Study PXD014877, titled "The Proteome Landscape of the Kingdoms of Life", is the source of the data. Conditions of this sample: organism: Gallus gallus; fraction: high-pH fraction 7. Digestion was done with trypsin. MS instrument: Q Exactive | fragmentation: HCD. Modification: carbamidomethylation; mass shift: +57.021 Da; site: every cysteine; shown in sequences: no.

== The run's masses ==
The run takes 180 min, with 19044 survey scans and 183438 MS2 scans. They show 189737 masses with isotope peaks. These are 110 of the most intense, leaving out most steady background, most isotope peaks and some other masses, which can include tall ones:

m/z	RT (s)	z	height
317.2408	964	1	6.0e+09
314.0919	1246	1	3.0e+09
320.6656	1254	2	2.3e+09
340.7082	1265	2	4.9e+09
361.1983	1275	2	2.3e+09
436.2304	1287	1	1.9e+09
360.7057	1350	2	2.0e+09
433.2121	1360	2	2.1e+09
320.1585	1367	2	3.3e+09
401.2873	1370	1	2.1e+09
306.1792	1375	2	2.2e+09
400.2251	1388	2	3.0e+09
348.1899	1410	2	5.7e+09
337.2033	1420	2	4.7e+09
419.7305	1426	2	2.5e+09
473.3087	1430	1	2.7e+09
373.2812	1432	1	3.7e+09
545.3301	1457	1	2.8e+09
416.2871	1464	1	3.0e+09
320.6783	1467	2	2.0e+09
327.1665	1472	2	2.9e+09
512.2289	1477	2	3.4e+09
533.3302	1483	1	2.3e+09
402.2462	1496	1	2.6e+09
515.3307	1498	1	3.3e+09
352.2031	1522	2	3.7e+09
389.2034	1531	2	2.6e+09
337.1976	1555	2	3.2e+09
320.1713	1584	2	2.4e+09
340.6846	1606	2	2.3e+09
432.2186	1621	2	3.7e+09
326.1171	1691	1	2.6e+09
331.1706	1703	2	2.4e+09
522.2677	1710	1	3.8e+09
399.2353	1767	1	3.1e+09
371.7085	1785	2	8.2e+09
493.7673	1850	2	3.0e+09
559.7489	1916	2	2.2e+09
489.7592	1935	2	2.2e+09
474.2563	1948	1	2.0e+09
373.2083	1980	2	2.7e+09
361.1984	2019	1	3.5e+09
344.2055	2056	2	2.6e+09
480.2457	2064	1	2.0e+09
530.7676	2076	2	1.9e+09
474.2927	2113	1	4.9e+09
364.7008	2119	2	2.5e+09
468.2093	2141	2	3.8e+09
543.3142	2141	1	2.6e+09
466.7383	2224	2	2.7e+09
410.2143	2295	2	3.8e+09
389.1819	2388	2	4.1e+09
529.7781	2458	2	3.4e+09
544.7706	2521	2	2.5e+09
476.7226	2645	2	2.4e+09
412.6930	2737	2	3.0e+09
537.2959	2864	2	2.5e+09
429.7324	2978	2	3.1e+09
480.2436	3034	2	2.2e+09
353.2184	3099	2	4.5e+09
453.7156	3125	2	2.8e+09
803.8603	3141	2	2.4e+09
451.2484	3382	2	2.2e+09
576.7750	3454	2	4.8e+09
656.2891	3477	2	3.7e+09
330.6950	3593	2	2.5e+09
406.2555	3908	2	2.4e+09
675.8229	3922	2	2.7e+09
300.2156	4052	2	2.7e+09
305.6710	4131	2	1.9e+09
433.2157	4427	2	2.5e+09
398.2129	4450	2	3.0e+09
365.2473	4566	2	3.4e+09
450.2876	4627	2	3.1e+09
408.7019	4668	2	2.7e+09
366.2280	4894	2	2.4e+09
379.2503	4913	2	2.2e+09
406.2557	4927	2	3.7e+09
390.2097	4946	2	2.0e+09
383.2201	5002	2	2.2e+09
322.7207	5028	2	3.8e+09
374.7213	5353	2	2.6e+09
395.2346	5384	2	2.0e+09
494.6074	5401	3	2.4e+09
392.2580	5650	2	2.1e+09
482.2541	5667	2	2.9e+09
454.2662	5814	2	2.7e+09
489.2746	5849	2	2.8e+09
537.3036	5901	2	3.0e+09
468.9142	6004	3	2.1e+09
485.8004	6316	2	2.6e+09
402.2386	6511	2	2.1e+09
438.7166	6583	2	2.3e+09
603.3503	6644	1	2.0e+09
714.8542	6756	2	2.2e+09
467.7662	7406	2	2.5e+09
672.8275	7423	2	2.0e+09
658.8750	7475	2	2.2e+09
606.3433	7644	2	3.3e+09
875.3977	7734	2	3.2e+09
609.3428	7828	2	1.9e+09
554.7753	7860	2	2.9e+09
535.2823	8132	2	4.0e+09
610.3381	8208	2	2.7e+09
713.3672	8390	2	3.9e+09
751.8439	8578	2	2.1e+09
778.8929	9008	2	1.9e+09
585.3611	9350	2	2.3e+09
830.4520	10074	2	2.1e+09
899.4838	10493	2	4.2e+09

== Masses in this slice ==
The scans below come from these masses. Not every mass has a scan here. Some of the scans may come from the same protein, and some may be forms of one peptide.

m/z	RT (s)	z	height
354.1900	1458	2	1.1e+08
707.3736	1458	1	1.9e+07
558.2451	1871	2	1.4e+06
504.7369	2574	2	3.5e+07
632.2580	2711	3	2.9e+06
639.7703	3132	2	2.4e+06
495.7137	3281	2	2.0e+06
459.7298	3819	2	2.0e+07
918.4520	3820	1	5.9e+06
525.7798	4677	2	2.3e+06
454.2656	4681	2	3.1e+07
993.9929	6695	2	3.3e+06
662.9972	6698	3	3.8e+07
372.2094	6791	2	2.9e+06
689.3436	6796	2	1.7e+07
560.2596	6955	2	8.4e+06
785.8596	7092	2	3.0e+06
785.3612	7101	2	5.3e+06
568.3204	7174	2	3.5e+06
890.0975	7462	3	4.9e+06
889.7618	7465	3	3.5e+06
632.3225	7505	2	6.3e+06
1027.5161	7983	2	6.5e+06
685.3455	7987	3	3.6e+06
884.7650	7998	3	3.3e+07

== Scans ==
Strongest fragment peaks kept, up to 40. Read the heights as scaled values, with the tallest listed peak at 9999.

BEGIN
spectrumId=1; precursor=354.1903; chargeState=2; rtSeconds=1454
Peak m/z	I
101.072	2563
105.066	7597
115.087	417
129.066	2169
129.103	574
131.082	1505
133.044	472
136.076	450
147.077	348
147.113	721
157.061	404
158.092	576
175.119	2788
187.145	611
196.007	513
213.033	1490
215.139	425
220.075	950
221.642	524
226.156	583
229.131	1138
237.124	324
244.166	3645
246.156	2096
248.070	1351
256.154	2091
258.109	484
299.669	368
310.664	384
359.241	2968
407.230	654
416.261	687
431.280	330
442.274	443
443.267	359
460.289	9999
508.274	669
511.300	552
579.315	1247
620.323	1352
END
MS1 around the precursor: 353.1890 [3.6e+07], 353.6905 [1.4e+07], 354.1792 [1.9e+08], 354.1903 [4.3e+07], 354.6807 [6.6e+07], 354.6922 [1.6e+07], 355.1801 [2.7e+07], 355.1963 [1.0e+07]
Peaks accounted for: 147.11 is y1 +K, 244.17 is y2 +P, 407.23 is y3 +Y, 508.27 is y4 +T, 579.32 is y5 +A, 129.07 is b2 +GA, 129.10 is y1-H2O, 226.16 is y2-H2O, 101.07 is a2, 136.08 is imm. Y
Possible peptides:
* GAATYPK (prob. 0.99)

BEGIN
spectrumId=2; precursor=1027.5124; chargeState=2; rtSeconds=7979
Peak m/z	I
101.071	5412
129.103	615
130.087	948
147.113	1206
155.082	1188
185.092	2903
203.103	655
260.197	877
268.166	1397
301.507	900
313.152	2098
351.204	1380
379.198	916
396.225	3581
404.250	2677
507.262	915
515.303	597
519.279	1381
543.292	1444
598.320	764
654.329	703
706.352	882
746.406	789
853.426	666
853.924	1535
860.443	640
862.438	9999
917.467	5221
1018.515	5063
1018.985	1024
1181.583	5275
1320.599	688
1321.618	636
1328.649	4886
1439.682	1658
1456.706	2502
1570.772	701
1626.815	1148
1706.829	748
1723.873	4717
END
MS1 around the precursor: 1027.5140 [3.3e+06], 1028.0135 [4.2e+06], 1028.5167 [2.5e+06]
Peaks accounted for: 147.11 is y1 +K, 260.20 is y2 +L, 404.25 is y4 +GS, 519.28 is y5 +D, 746.41 is y7 +NL, 860.44 is y8 +N, 917.47 is y9 +G, 1018.52 is y10 +T, 1181.58 is y11 +Y, 1328.65 is y12 +F, 1456.71 is y13 +Q, 1626.82 is y15 +GL, 1723.87 is y16 +P, 862.44 is y16(2+), 203.10 is b2 +TT, 598.32 is b6, 129.10 is y1-H2O, 130.09 is y1-NH3, 1439.68 is y13-NH3, 1706.83 is y16-NH3, 853.43 is y16-H2O(2+), 853.92 is y16-NH3(2+), 185.09 is b2-H2O, 313.15 is b3-H2O, 155.08 is int(PG), 268.17 is int(PGL), 396.23 is int(QPGL), 543.29 is int(PGLQF), 706.35 is int(PGLQFY), 101.07 is imm. Q
Possible peptides:
* TTQPGLQFYTGNNLDGSLK (prob. 0.99)

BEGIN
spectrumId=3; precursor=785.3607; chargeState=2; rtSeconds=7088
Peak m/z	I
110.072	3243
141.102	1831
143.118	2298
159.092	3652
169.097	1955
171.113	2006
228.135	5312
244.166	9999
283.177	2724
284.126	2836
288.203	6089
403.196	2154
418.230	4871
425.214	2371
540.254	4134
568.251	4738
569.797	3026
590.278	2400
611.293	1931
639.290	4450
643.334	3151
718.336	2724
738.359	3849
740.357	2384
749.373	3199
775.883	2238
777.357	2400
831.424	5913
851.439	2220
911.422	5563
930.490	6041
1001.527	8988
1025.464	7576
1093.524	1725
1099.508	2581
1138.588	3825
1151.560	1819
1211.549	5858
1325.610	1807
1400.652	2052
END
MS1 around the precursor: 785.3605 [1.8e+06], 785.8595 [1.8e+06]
Peaks accounted for: 425.21 is y3 +YSR, 740.36 is y6 +SLD, 911.42 is y8 +GN, 1025.46 is y9 +N, 1211.55 is y10 +W, 171.11 is b2 +GI, 228.14 is b3 +G, 143.12 is a2, 159.09 is imm. W
Possible peptides:
* GIGMWNGNSLDYSR (prob. 0.99)

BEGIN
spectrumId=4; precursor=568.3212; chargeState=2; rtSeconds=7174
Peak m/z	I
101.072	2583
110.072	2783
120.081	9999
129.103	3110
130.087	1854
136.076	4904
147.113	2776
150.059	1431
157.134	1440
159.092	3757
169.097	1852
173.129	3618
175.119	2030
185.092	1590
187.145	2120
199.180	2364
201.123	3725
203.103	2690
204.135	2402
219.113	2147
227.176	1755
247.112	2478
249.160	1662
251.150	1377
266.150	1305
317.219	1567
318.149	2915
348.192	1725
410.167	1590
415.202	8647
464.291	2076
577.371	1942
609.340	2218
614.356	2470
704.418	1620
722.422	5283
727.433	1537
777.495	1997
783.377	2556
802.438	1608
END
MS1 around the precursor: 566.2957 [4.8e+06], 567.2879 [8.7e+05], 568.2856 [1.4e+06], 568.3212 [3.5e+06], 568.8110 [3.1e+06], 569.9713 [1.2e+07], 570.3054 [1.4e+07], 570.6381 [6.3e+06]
Peaks accounted for: 147.11 is y1 +K, 204.14 is y2 +G, 317.22 is y3 +L, 464.29 is y4 +F, 577.37 is y5 +I, 777.50 is y7 +SI, 129.10 is y1-H2O, 130.09 is y1-NH3, 203.10 is a2, 101.07 is imm. Q, 120.08 is imm. F
Possible peptides:
* ETQSIIFLGK (prob. 0.90)

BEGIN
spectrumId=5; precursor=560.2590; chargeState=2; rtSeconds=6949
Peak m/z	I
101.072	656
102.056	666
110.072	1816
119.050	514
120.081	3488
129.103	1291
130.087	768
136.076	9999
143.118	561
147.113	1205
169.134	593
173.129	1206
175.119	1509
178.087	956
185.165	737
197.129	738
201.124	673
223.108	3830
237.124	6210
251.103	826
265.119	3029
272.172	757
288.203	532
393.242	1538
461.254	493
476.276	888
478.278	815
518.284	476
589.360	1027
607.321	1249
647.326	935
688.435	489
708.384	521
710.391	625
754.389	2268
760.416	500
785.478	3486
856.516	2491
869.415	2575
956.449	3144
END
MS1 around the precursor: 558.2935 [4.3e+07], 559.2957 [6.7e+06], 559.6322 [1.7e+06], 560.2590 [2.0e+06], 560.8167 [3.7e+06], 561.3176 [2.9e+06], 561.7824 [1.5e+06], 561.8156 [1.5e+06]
Peaks accounted for: 175.12 is y1 +R, 288.20 is y2 +L, 478.28 is y3 +W[Trp->Kynurenin], 607.32 is y4 +E, 754.39 is y5 +F, 869.42 is y6 +D, 956.45 is y7 +S, 251.10 is b2 +YS, 461.25 is y3-NH3, 223.11 is a2, 102.06 is imm. E, 120.08 is imm. F, 136.08 is imm. Y
Possible peptides:
* YSDFEW[Trp->Kynurenin]LR (prob. 0.90)

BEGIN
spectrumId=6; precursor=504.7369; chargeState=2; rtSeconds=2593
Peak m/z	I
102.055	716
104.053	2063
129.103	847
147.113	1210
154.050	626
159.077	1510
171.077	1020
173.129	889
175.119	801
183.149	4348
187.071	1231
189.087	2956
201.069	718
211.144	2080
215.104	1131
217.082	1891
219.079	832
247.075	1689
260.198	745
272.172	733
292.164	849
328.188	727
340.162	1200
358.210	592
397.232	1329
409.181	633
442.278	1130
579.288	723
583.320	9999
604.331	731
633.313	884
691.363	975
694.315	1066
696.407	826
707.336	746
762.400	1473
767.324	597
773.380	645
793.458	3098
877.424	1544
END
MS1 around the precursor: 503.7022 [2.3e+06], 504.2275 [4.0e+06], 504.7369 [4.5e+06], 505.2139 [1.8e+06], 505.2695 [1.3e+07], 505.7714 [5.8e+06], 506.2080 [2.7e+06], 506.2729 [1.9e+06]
Peaks accounted for: 147.11 is y1 +K, 260.20 is y2 +I, 604.33 is y6, 691.36 is y7 +S, 762.40 is y8 +A, 877.42 is y9 +D, 247.08 is b2 +MD, 129.10 is y1-H2O, 219.08 is a2, 104.05 is imm. M
Possible peptides:
* MDASTGDAIK (prob. 0.95)

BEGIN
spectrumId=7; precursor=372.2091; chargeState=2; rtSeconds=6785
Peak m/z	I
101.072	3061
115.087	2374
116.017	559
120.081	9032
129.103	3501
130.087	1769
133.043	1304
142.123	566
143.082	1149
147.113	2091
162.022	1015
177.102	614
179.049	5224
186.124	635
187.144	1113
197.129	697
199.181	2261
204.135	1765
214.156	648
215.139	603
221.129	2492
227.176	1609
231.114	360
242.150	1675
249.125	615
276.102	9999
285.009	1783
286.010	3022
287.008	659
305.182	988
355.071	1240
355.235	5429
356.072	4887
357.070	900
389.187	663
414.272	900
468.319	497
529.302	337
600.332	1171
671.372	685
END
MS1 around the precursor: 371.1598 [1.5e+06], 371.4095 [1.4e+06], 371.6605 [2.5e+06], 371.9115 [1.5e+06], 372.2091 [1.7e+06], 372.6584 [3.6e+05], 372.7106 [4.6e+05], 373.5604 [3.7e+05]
Peaks accounted for: 179.05 is y1 +C, 276.10 is y2 +P, 389.19 is y3 +L, 242.15 is b3 +ALG, 355.24 is b4 +I, 468.32 is b5 +L, 214.16 is a3, 133.04 is imm. C(cam)
Possible peptides:
* ALGILPC (prob. 0.20)
* ALGLLPC (prob. 0.20)
* ALGIIPC (prob. 0.20)
Mass alone cannot separate the I and L versions.

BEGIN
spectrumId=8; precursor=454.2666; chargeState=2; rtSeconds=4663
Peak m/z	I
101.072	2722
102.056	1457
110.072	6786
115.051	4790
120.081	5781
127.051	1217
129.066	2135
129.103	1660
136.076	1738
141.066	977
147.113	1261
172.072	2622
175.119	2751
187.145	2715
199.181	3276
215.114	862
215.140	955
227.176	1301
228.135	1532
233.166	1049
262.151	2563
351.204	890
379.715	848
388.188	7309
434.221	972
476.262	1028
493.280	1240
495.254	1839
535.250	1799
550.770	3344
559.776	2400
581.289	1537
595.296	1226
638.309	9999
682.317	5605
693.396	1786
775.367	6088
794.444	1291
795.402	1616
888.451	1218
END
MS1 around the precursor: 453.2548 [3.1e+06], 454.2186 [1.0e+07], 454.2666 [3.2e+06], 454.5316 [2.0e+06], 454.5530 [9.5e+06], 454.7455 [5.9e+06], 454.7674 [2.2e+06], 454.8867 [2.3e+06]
Peaks accounted for: 147.11 is y1 +K, 351.20 is y3 +FG, 493.28 is y5 +AA, 693.40 is y7 +TV, 794.44 is y8 +T, 215.14 is b2 +IT, 129.10 is y1-H2O, 187.15 is a2, 120.08 is imm. F
Possible peptides:
* ITTVAAFGK (prob. 0.85)

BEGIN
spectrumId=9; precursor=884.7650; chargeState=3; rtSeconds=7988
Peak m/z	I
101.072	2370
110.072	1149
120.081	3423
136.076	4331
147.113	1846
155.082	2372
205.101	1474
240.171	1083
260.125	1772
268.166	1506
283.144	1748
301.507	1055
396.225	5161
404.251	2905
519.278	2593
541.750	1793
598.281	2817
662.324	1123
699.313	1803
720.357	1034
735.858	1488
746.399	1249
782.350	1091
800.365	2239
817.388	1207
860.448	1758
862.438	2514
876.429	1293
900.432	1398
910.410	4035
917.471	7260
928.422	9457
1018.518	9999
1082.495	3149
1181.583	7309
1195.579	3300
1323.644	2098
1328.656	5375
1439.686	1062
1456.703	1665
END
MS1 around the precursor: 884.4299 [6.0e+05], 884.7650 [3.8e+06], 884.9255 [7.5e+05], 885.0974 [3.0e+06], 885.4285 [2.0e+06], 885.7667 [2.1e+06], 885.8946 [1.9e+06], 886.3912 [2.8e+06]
Peaks accounted for: 147.11 is y1 +K, 404.25 is y4 +GSL, 519.28 is y5 +D, 746.40 is y7 +NL, 860.45 is y8 +N, 917.47 is y9 +G, 1018.52 is y10 +T, 1181.58 is y11 +Y, 1328.66 is y12 +F, 1456.70 is y13 +Q, 862.44 is y16(2+) +PGL, 699.31 is b6, 800.37 is b7 +T, 928.42 is b8 +Q, 1082.50 is b10 +PG, 541.75 is b10(2+), 1195.58 is b11 +L, 1323.64 is b12 +Q, 662.32 is b12(2+), 735.86 is b13(2+) +F, 817.39 is b14(2+) +Y, 1439.69 is y13-NH3, 782.35 is b7-H2O, 910.41 is b8-H2O, 205.10 is a2, 900.43 is a8, 155.08 is int(PG), 268.17 is int(PGL), 396.23 is int(QPGL), 101.07 is imm. Q, 110.07 is imm. H, 120.08 is imm. F, 136.08 is imm. Y
Possible peptides:
* TMEVHTTQPGLQFYTGNNLDGSLK via the M+1 peak (prob. 0.99)

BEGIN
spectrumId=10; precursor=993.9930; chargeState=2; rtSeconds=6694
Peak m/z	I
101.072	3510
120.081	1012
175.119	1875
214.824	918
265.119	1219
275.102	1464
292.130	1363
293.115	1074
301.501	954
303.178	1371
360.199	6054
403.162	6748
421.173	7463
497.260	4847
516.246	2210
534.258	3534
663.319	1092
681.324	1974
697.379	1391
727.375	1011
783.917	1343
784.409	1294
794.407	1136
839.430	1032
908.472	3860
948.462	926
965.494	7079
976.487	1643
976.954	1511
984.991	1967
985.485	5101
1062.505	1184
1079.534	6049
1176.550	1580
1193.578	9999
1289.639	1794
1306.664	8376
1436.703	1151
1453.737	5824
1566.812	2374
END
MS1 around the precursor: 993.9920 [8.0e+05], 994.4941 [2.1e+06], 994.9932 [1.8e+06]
Peaks accounted for: 175.12 is y1 +R, 303.18 is y3 +GA, 360.20 is y4 +G, 497.26 is y5 +H, 697.38 is y7 +SL, 908.47 is y9 +PN, 965.49 is y10 +G, 1193.58 is y12 +NN, 1306.66 is y13 +L, 1453.74 is y14 +F, 727.38 is y14(2+), 1566.81 is y15 +L, 783.92 is y15(2+), 293.12 is b2 +EY, 421.17 is b3 +Q, 534.26 is b4 +L, 681.32 is b5 +F, 794.41 is b6 +L, 1079.53 is b9 +NNG, 948.46 is y10-NH3, 1289.64 is y13-NH3, 1436.70 is y14-NH3, 839.43 is y16-NH3(2+), 275.10 is b2-H2O, 403.16 is b3-H2O, 516.25 is b4-H2O, 663.32 is b5-H2O, 1062.51 is b9-NH3, 265.12 is a2, 984.99 is p-H2O(2+), 985.49 is p-NH3(2+), 292.13 is int(YQ), 101.07 is imm. Q, 120.08 is imm. F
Possible peptides:
* EYQLFLNNGPNSLHGGAR (prob. 0.99)

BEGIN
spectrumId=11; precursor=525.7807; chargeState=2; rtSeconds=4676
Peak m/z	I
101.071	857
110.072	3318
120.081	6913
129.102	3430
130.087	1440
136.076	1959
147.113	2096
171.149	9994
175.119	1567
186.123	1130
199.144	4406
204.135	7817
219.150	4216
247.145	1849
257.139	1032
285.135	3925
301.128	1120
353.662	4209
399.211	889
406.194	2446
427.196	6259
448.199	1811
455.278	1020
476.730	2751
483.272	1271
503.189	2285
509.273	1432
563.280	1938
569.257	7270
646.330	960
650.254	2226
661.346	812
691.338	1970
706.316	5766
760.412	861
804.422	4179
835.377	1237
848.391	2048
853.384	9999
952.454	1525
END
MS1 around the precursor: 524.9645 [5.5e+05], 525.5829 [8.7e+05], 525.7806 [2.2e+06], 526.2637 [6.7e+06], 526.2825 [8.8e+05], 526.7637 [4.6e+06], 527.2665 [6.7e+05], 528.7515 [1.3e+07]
Peaks accounted for: 175.12 is y1 +R, 563.28 is y5, 691.34 is y6 +Q, 804.42 is y7 +L, 247.15 is b2 +FV, 219.15 is a2, 101.07 is imm. Q, 120.08 is imm. F
Possible peptides:
* FVLQSDSVR (prob. 0.80)

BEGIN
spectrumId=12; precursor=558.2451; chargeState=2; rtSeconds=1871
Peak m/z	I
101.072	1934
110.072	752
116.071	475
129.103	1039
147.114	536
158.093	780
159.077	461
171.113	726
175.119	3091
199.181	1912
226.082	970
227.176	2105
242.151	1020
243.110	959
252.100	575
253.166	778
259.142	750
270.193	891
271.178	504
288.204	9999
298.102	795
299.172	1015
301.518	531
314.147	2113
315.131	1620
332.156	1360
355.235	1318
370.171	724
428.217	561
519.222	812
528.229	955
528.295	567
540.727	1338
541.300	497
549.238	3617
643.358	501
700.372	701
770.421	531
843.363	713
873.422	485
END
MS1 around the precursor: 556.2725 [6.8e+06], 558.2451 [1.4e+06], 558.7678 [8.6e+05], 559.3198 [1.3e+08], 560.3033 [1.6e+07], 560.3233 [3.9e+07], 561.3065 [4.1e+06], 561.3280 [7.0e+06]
Peaks accounted for: -
Possible peptides: no reliable match

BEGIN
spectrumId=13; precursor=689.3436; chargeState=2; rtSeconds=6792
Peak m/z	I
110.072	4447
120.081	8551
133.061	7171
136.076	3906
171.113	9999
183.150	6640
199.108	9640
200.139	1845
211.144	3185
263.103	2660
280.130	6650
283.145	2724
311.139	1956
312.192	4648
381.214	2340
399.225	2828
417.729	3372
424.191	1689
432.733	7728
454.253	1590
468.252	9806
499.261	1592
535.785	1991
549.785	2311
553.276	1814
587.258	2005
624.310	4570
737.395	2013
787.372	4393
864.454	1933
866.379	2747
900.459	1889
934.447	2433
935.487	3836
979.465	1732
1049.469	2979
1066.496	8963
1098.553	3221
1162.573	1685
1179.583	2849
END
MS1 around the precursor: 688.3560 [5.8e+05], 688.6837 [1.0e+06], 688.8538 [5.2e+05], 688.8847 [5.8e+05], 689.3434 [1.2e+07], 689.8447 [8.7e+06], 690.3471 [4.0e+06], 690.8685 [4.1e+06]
Peaks accounted for: 133.06 is y1 +N, 280.13 is y2 +F, 866.38 is y7, 979.47 is y8 +L, 1066.50 is y9 +S, 1179.58 is y10 +I, 199.11 is b2 +TP, 312.19 is b3 +I, 399.23 is b4 +S, 864.45 is b8, 432.73 is b8(2+), 935.49 is b9 +A, 468.25 is b9(2+), 1098.55 is b10 +Y, 549.79 is b10(2+), 263.10 is y2-NH3, 1049.47 is y9-NH3, 381.21 is b4-H2O, 171.11 is a2, 183.15 is int(PI-CO), 211.14 is int(PI), 283.15 is int(YF-CO), 311.14 is int(YF), 424.19 is int(TNHA), 110.07 is imm. H, 120.08 is imm. F, 136.08 is imm. Y
Possible peptides:
* TPISLTNHAYFN (prob. 0.99)

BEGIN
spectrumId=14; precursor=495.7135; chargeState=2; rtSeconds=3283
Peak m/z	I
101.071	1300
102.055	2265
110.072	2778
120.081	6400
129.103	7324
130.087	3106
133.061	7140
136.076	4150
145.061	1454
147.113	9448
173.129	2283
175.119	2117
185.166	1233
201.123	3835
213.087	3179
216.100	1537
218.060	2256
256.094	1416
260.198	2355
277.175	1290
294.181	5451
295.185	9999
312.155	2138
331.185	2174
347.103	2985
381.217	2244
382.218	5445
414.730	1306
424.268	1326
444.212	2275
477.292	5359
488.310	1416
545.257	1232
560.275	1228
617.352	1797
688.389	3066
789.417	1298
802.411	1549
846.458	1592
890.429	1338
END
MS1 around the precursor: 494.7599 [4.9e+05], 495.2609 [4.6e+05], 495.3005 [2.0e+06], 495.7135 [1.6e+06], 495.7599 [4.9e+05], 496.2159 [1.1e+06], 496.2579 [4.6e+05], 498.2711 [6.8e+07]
Peaks accounted for: 133.06 is y1 +N, 444.21 is y4 +PDV, 545.26 is y5 +T, 218.06 is b2 +GC, 347.10 is b3 +E, 102.06 is imm. E
Possible peptides:
* GCEVTPDVN (prob. 0.80)

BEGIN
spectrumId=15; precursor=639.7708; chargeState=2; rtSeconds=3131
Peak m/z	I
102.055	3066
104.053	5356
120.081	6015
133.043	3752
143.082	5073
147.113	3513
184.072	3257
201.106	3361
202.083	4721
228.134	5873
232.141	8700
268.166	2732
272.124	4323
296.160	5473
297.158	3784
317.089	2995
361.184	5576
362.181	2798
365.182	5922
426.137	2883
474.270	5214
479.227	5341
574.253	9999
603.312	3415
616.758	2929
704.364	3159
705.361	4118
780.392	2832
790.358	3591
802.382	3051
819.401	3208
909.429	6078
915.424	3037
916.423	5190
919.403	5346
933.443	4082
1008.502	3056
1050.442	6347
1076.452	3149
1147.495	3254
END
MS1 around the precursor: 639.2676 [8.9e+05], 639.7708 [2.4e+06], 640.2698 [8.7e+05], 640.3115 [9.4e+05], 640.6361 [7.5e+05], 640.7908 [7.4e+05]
Peaks accounted for: 147.11 is y1 +K, 790.36 is y8, 919.40 is y9 +E, 1050.44 is y10 +M, 1147.50 is y11 +P, 574.25 is y11(2+), 201.11 is a2, 102.06 is imm. E, 104.05 is imm. M
Possible peptides:
* MPMEDGGGEVEK (prob. 0.90)

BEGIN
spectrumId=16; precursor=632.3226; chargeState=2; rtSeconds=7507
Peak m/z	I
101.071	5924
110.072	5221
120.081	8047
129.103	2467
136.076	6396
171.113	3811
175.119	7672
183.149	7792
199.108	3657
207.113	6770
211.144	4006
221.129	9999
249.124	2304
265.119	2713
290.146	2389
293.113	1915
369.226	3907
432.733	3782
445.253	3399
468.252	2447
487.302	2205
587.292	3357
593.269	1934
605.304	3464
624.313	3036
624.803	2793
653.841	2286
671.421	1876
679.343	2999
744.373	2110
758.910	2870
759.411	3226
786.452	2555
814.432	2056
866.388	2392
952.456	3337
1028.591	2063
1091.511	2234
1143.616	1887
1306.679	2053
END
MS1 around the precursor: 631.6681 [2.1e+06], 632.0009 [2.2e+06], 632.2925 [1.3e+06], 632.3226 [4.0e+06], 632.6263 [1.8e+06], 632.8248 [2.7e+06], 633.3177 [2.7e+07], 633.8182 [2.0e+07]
Relative to scan 13, the neutral mass is about 114.04 Da lighter. Recurring here: scan 13's b2, b8(2+) and b9(2+). Moved by the same mass: scan 13's y9 to 952.46 (y8 here).
Peaks accounted for: 952.46 is y8, 199.11 is b2 +TP, 432.73 is b8(2+), 468.25 is b9(2+) +A, 171.11 is a2, 110.07 is imm. H, 120.08 is imm. F, 136.08 is imm. Y
Possible peptides:
* TPISLTNHAYF (prob. 0.60)

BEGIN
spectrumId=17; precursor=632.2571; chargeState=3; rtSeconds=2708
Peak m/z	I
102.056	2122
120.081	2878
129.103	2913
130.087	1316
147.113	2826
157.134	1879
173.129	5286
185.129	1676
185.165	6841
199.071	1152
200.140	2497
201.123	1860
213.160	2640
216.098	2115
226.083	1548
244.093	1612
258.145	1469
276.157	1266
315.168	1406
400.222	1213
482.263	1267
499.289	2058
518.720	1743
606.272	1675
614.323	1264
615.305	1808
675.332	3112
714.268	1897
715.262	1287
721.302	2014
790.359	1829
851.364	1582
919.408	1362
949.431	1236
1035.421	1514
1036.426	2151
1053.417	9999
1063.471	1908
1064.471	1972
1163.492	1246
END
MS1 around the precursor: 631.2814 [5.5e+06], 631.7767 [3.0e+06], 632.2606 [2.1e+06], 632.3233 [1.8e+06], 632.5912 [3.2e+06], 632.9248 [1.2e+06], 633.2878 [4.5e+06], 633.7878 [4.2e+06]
Compared with scan 15, this peptide measures about 616.22 Da heavier. Shared peaks include scan 15's y1, y8 and y9.
Peaks accounted for: 147.11 is y1 +K, 276.16 is y2 +E, 675.33 is y7, 790.36 is y8 +D, 919.41 is y9 +E, 1163.49 is y11 +PM[Oxidation], 244.09 is b2 +EN, 129.10 is y1-H2O, 130.09 is y1-NH3, 258.15 is y2-H2O, 226.08 is b2-H2O, 714.27 is b6-H2O, 102.06 is a1, 216.10 is a2, 120.08 is imm. F
Possible peptides:
* ENFGHM[Oxidation]PM[Oxidation]EDGGGEVEK (prob. 0.90)

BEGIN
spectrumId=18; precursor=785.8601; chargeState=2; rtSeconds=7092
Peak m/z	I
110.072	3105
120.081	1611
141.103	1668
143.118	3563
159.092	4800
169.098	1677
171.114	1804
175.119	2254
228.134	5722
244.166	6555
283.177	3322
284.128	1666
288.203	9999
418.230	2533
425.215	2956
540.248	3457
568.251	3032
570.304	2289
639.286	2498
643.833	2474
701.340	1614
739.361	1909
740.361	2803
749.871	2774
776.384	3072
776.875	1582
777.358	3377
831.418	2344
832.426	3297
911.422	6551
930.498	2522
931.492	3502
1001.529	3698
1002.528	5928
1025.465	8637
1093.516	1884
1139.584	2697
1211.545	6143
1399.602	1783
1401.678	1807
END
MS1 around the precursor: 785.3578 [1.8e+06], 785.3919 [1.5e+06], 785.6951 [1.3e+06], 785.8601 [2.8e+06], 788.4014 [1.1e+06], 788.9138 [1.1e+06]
Peaks accounted for: 175.12 is y1 +R, 425.22 is y3 +YS, 740.36 is y6 +SLD, 911.42 is y8 +GN, 1025.47 is y9 +N, 1211.55 is y10 +W, 1399.60 is y12 +GM, 171.11 is b2 +GI, 228.13 is b3 +G, 143.12 is a2, 159.09 is imm. W
Possible peptides:
* GIGMWNGNSLDYSR via the M+1 peak (prob. 0.99)

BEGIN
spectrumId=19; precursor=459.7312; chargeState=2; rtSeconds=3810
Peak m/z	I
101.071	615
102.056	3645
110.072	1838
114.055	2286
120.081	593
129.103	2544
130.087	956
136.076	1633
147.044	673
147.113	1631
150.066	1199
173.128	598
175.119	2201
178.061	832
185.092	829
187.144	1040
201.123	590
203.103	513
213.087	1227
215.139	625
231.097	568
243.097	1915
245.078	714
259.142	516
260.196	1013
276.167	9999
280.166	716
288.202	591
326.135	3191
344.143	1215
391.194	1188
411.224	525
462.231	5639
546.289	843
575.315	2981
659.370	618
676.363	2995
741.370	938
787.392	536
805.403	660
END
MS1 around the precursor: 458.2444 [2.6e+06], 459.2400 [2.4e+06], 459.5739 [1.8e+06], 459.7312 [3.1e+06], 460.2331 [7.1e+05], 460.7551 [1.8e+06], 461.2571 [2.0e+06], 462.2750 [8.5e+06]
Peaks accounted for: 175.12 is y1 +R, 276.17 is y2 +T, 391.19 is y3 +D, 462.23 is y4 +A, 575.32 is y5 +I, 676.36 is y6 +T, 805.40 is y7 +E, 114.06 is b1 +[Acetyl]-A, 243.10 is b2 +E, 344.14 is b3 +T, 259.14 is y2-NH3, 787.39 is y7-H2O, 326.14 is b3-H2O, 187.14 is int(TI-CO), 203.10 is int(ET-CO), 213.09 is int(ET-H2O), 215.14 is int(TI), 231.10 is int(ET), 102.06 is imm. E
Possible peptides:
* [Acetyl]-AETIADTR (prob. 0.99)

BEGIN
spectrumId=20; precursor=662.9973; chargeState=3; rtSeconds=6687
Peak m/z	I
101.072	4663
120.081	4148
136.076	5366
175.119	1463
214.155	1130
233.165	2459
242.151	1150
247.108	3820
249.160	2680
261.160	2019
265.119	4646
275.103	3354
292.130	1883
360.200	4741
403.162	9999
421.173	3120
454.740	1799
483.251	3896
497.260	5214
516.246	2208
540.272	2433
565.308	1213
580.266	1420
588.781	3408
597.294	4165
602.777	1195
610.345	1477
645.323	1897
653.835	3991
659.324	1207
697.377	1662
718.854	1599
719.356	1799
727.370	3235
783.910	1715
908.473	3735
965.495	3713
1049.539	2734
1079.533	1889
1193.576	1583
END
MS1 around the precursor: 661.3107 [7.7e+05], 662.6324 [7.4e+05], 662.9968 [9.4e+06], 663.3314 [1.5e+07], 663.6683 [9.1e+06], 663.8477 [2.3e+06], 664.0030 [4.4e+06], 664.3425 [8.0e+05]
The same neutral mass as scan 10, in a different charge state and at about the same time. The peaks in common include that scan's y4, y5, y7, y9, y10, y12, y14(2+) and y15(2+).
Peaks accounted for: 175.12 is y1 +R, 360.20 is y4 +GGA, 497.26 is y5 +H, 610.35 is y6 +L, 697.38 is y7 +S, 908.47 is y9 +PN, 454.74 is y9(2+), 965.50 is y10 +G, 483.25 is y10(2+), 540.27 is y11(2+) +N, 1193.58 is y12 +N, 597.29 is y12(2+), 653.84 is y13(2+) +L, 727.37 is y14(2+) +F, 783.91 is y15(2+) +L, 421.17 is b3 +EYQ, 588.78 is y12-NH3(2+), 645.32 is y13-NH3(2+), 718.85 is y14-NH3(2+), 275.10 is b2-H2O, 403.16 is b3-H2O, 516.25 is b4-H2O, 265.12 is a2, 214.16 is int(QL-CO), 233.17 is int(LF-CO), 242.15 is int(QL), 261.16 is int(LF), 292.13 is int(YQ), 101.07 is imm. Q, 120.08 is imm. F, 136.08 is imm. Y, 719.36 is y14-NH3(2+) 13C
Possible peptides:
* EYQLFLNNGPNSLHGGAR (prob. 0.99)

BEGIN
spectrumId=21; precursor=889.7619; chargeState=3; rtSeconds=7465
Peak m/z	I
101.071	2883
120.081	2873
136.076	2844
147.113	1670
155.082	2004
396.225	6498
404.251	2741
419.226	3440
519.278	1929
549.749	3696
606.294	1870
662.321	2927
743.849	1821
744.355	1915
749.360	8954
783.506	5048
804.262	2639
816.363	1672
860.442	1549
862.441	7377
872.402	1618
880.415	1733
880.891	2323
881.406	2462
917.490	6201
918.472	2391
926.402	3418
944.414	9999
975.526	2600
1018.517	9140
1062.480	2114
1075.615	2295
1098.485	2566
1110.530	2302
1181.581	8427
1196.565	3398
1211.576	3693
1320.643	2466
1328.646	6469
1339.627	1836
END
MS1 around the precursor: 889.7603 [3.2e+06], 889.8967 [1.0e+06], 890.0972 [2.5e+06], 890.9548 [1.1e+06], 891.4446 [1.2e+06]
Relative to scan 2, this peptide measures about 613.25 Da heavier. The peaks in common include that scan's y1, y4, y5, y8, y10, y11, y12 and y16(2+). Shifted by that mass: that scan's b2 to 816.36 (b7 here), b6 to 1211.58 (b11 here).
Peaks accounted for: 147.11 is y1 +K, 404.25 is y4 +GSL, 519.28 is y5 +D, 860.44 is y8 +NNL, 1018.52 is y10 +TG, 1181.58 is y11 +Y, 1328.65 is y12 +F, 862.44 is y16(2+), 816.36 is b7, 944.41 is b8 +Q, 1098.49 is b10 +PG, 549.75 is b10(2+), 1211.58 is b11 +L, 606.29 is b11(2+), 1339.63 is b12 +Q, 743.85 is b13(2+) +F, 880.42 is b8-CH4SO, 926.40 is b8-H2O, 155.08 is int(PG), 396.23 is int(QPGL), 101.07 is imm. Q, 120.08 is imm. F, 136.08 is imm. Y, 744.36 is b13(2+) 13C
Possible peptides:
* TM[Oxidation]EVHTTQPGLQFYTGNNLDGSLK (prob. 0.90)

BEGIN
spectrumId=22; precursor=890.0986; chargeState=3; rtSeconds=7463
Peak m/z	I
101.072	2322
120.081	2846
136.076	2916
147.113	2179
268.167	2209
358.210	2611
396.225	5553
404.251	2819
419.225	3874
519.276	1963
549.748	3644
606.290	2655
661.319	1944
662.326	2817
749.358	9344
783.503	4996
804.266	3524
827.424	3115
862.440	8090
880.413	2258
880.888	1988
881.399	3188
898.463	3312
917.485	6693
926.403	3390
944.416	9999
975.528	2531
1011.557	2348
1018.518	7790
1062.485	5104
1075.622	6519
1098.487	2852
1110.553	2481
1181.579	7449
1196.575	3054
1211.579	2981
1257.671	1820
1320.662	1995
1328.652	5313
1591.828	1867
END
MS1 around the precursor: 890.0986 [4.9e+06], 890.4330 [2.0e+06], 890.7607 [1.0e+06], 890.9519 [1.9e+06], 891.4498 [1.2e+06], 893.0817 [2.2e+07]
Peaks accounted for: 147.11 is y1 +K, 404.25 is y4 +GSL, 519.28 is y5 +D, 1018.52 is y10, 1181.58 is y11 +Y, 1328.65 is y12 +F, 862.44 is y16(2+), 944.42 is b8, 1098.49 is b10 +PG, 549.75 is b10(2+), 1211.58 is b11 +L, 606.29 is b11(2+), 880.41 is b8-CH4SO, 926.40 is b8-H2O, 661.32 is b12-H2O(2+), 268.17 is int(PGL), 396.23 is int(QPGL), 101.07 is imm. Q, 120.08 is imm. F, 136.08 is imm. Y
Possible peptides:
* TM[Oxidation]EVHTTQPGLQFYTGNNLDGSLK via the M+1 peak (prob. 0.90)

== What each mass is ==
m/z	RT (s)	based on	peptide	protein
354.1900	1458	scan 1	GAATYPK	GALM
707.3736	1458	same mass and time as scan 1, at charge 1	GAATYPK	GALM
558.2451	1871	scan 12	unknown	-
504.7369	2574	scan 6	MDASTGDAIK	FERMT2
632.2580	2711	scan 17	ENFGHM[Oxidation]PM[Oxidation]EDGGGEVEK	GALM
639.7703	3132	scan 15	MPMEDGGGEVEK	GALM
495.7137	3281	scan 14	GCEVTPDVN (uncertain)	FERMT2 (or a close relative), if the peptide is right
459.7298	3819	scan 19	[Acetyl]-AETIADTR	SNX3
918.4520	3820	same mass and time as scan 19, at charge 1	[Acetyl]-AETIADTR	SNX3
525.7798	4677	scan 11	FVLQSDSVR (uncertain)	GALM, if the peptide is right
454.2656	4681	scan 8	ITTVAAFGK	CTBS
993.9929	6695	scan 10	EYQLFLNNGPNSLHGGAR	GALM
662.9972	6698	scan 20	EYQLFLNNGPNSLHGGAR	GALM
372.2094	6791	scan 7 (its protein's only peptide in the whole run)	ALGILPC (only a guess)	Abcg1, if the peptide is right (rests on one peptide)
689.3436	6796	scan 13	TPISLTNHAYFN	GALM
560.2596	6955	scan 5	YSDFEW[Trp->Kynurenin]LR	SNX3
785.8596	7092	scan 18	GIGMWNGNSLDYSR via the M+1 peak	CTBS
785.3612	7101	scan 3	GIGMWNGNSLDYSR	CTBS
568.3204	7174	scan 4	ETQSIIFLGK	a variant or close relative of SERPINA3-1
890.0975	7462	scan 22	TM[Oxidation]EVHTTQPGLQFYTGNNLDGSLK via the M+1 peak	GALM
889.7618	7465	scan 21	TM[Oxidation]EVHTTQPGLQFYTGNNLDGSLK	GALM
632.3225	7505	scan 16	TPISLTNHAYF (uncertain)	GALM, if the peptide is right
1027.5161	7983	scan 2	TTQPGLQFYTGNNLDGSLK	GALM
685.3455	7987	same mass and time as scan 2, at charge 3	TTQPGLQFYTGNNLDGSLK	GALM
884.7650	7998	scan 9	TMEVHTTQPGLQFYTGNNLDGSLK via the M+1 peak	GALM

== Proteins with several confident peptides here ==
- Scans 1, 2, 9, 10, 13, 15, 17, 20, 21 and 22: 7 peptides of Aldose 1-epimerase (GALM, A0A8V0YZL3). These scans cover residues 7-23, 96-113, 171-182, 270-293 and 296-302 of its 344 residues. Scans 11 and 16 may belong here too.
- Scans 3, 8 and 18: 2 peptides of Di-N-acetylchitobiase (CTBS, A0A8V0ZF42). These scans cover residues 110-118 and 382-395 of its 412 residues.
- Scans 5 and 19: 2 peptides of Sorting nexin 3 (SNX3, Q5ZIA3). These scans cover residues 2-9 and 71-78 of its 162 residues.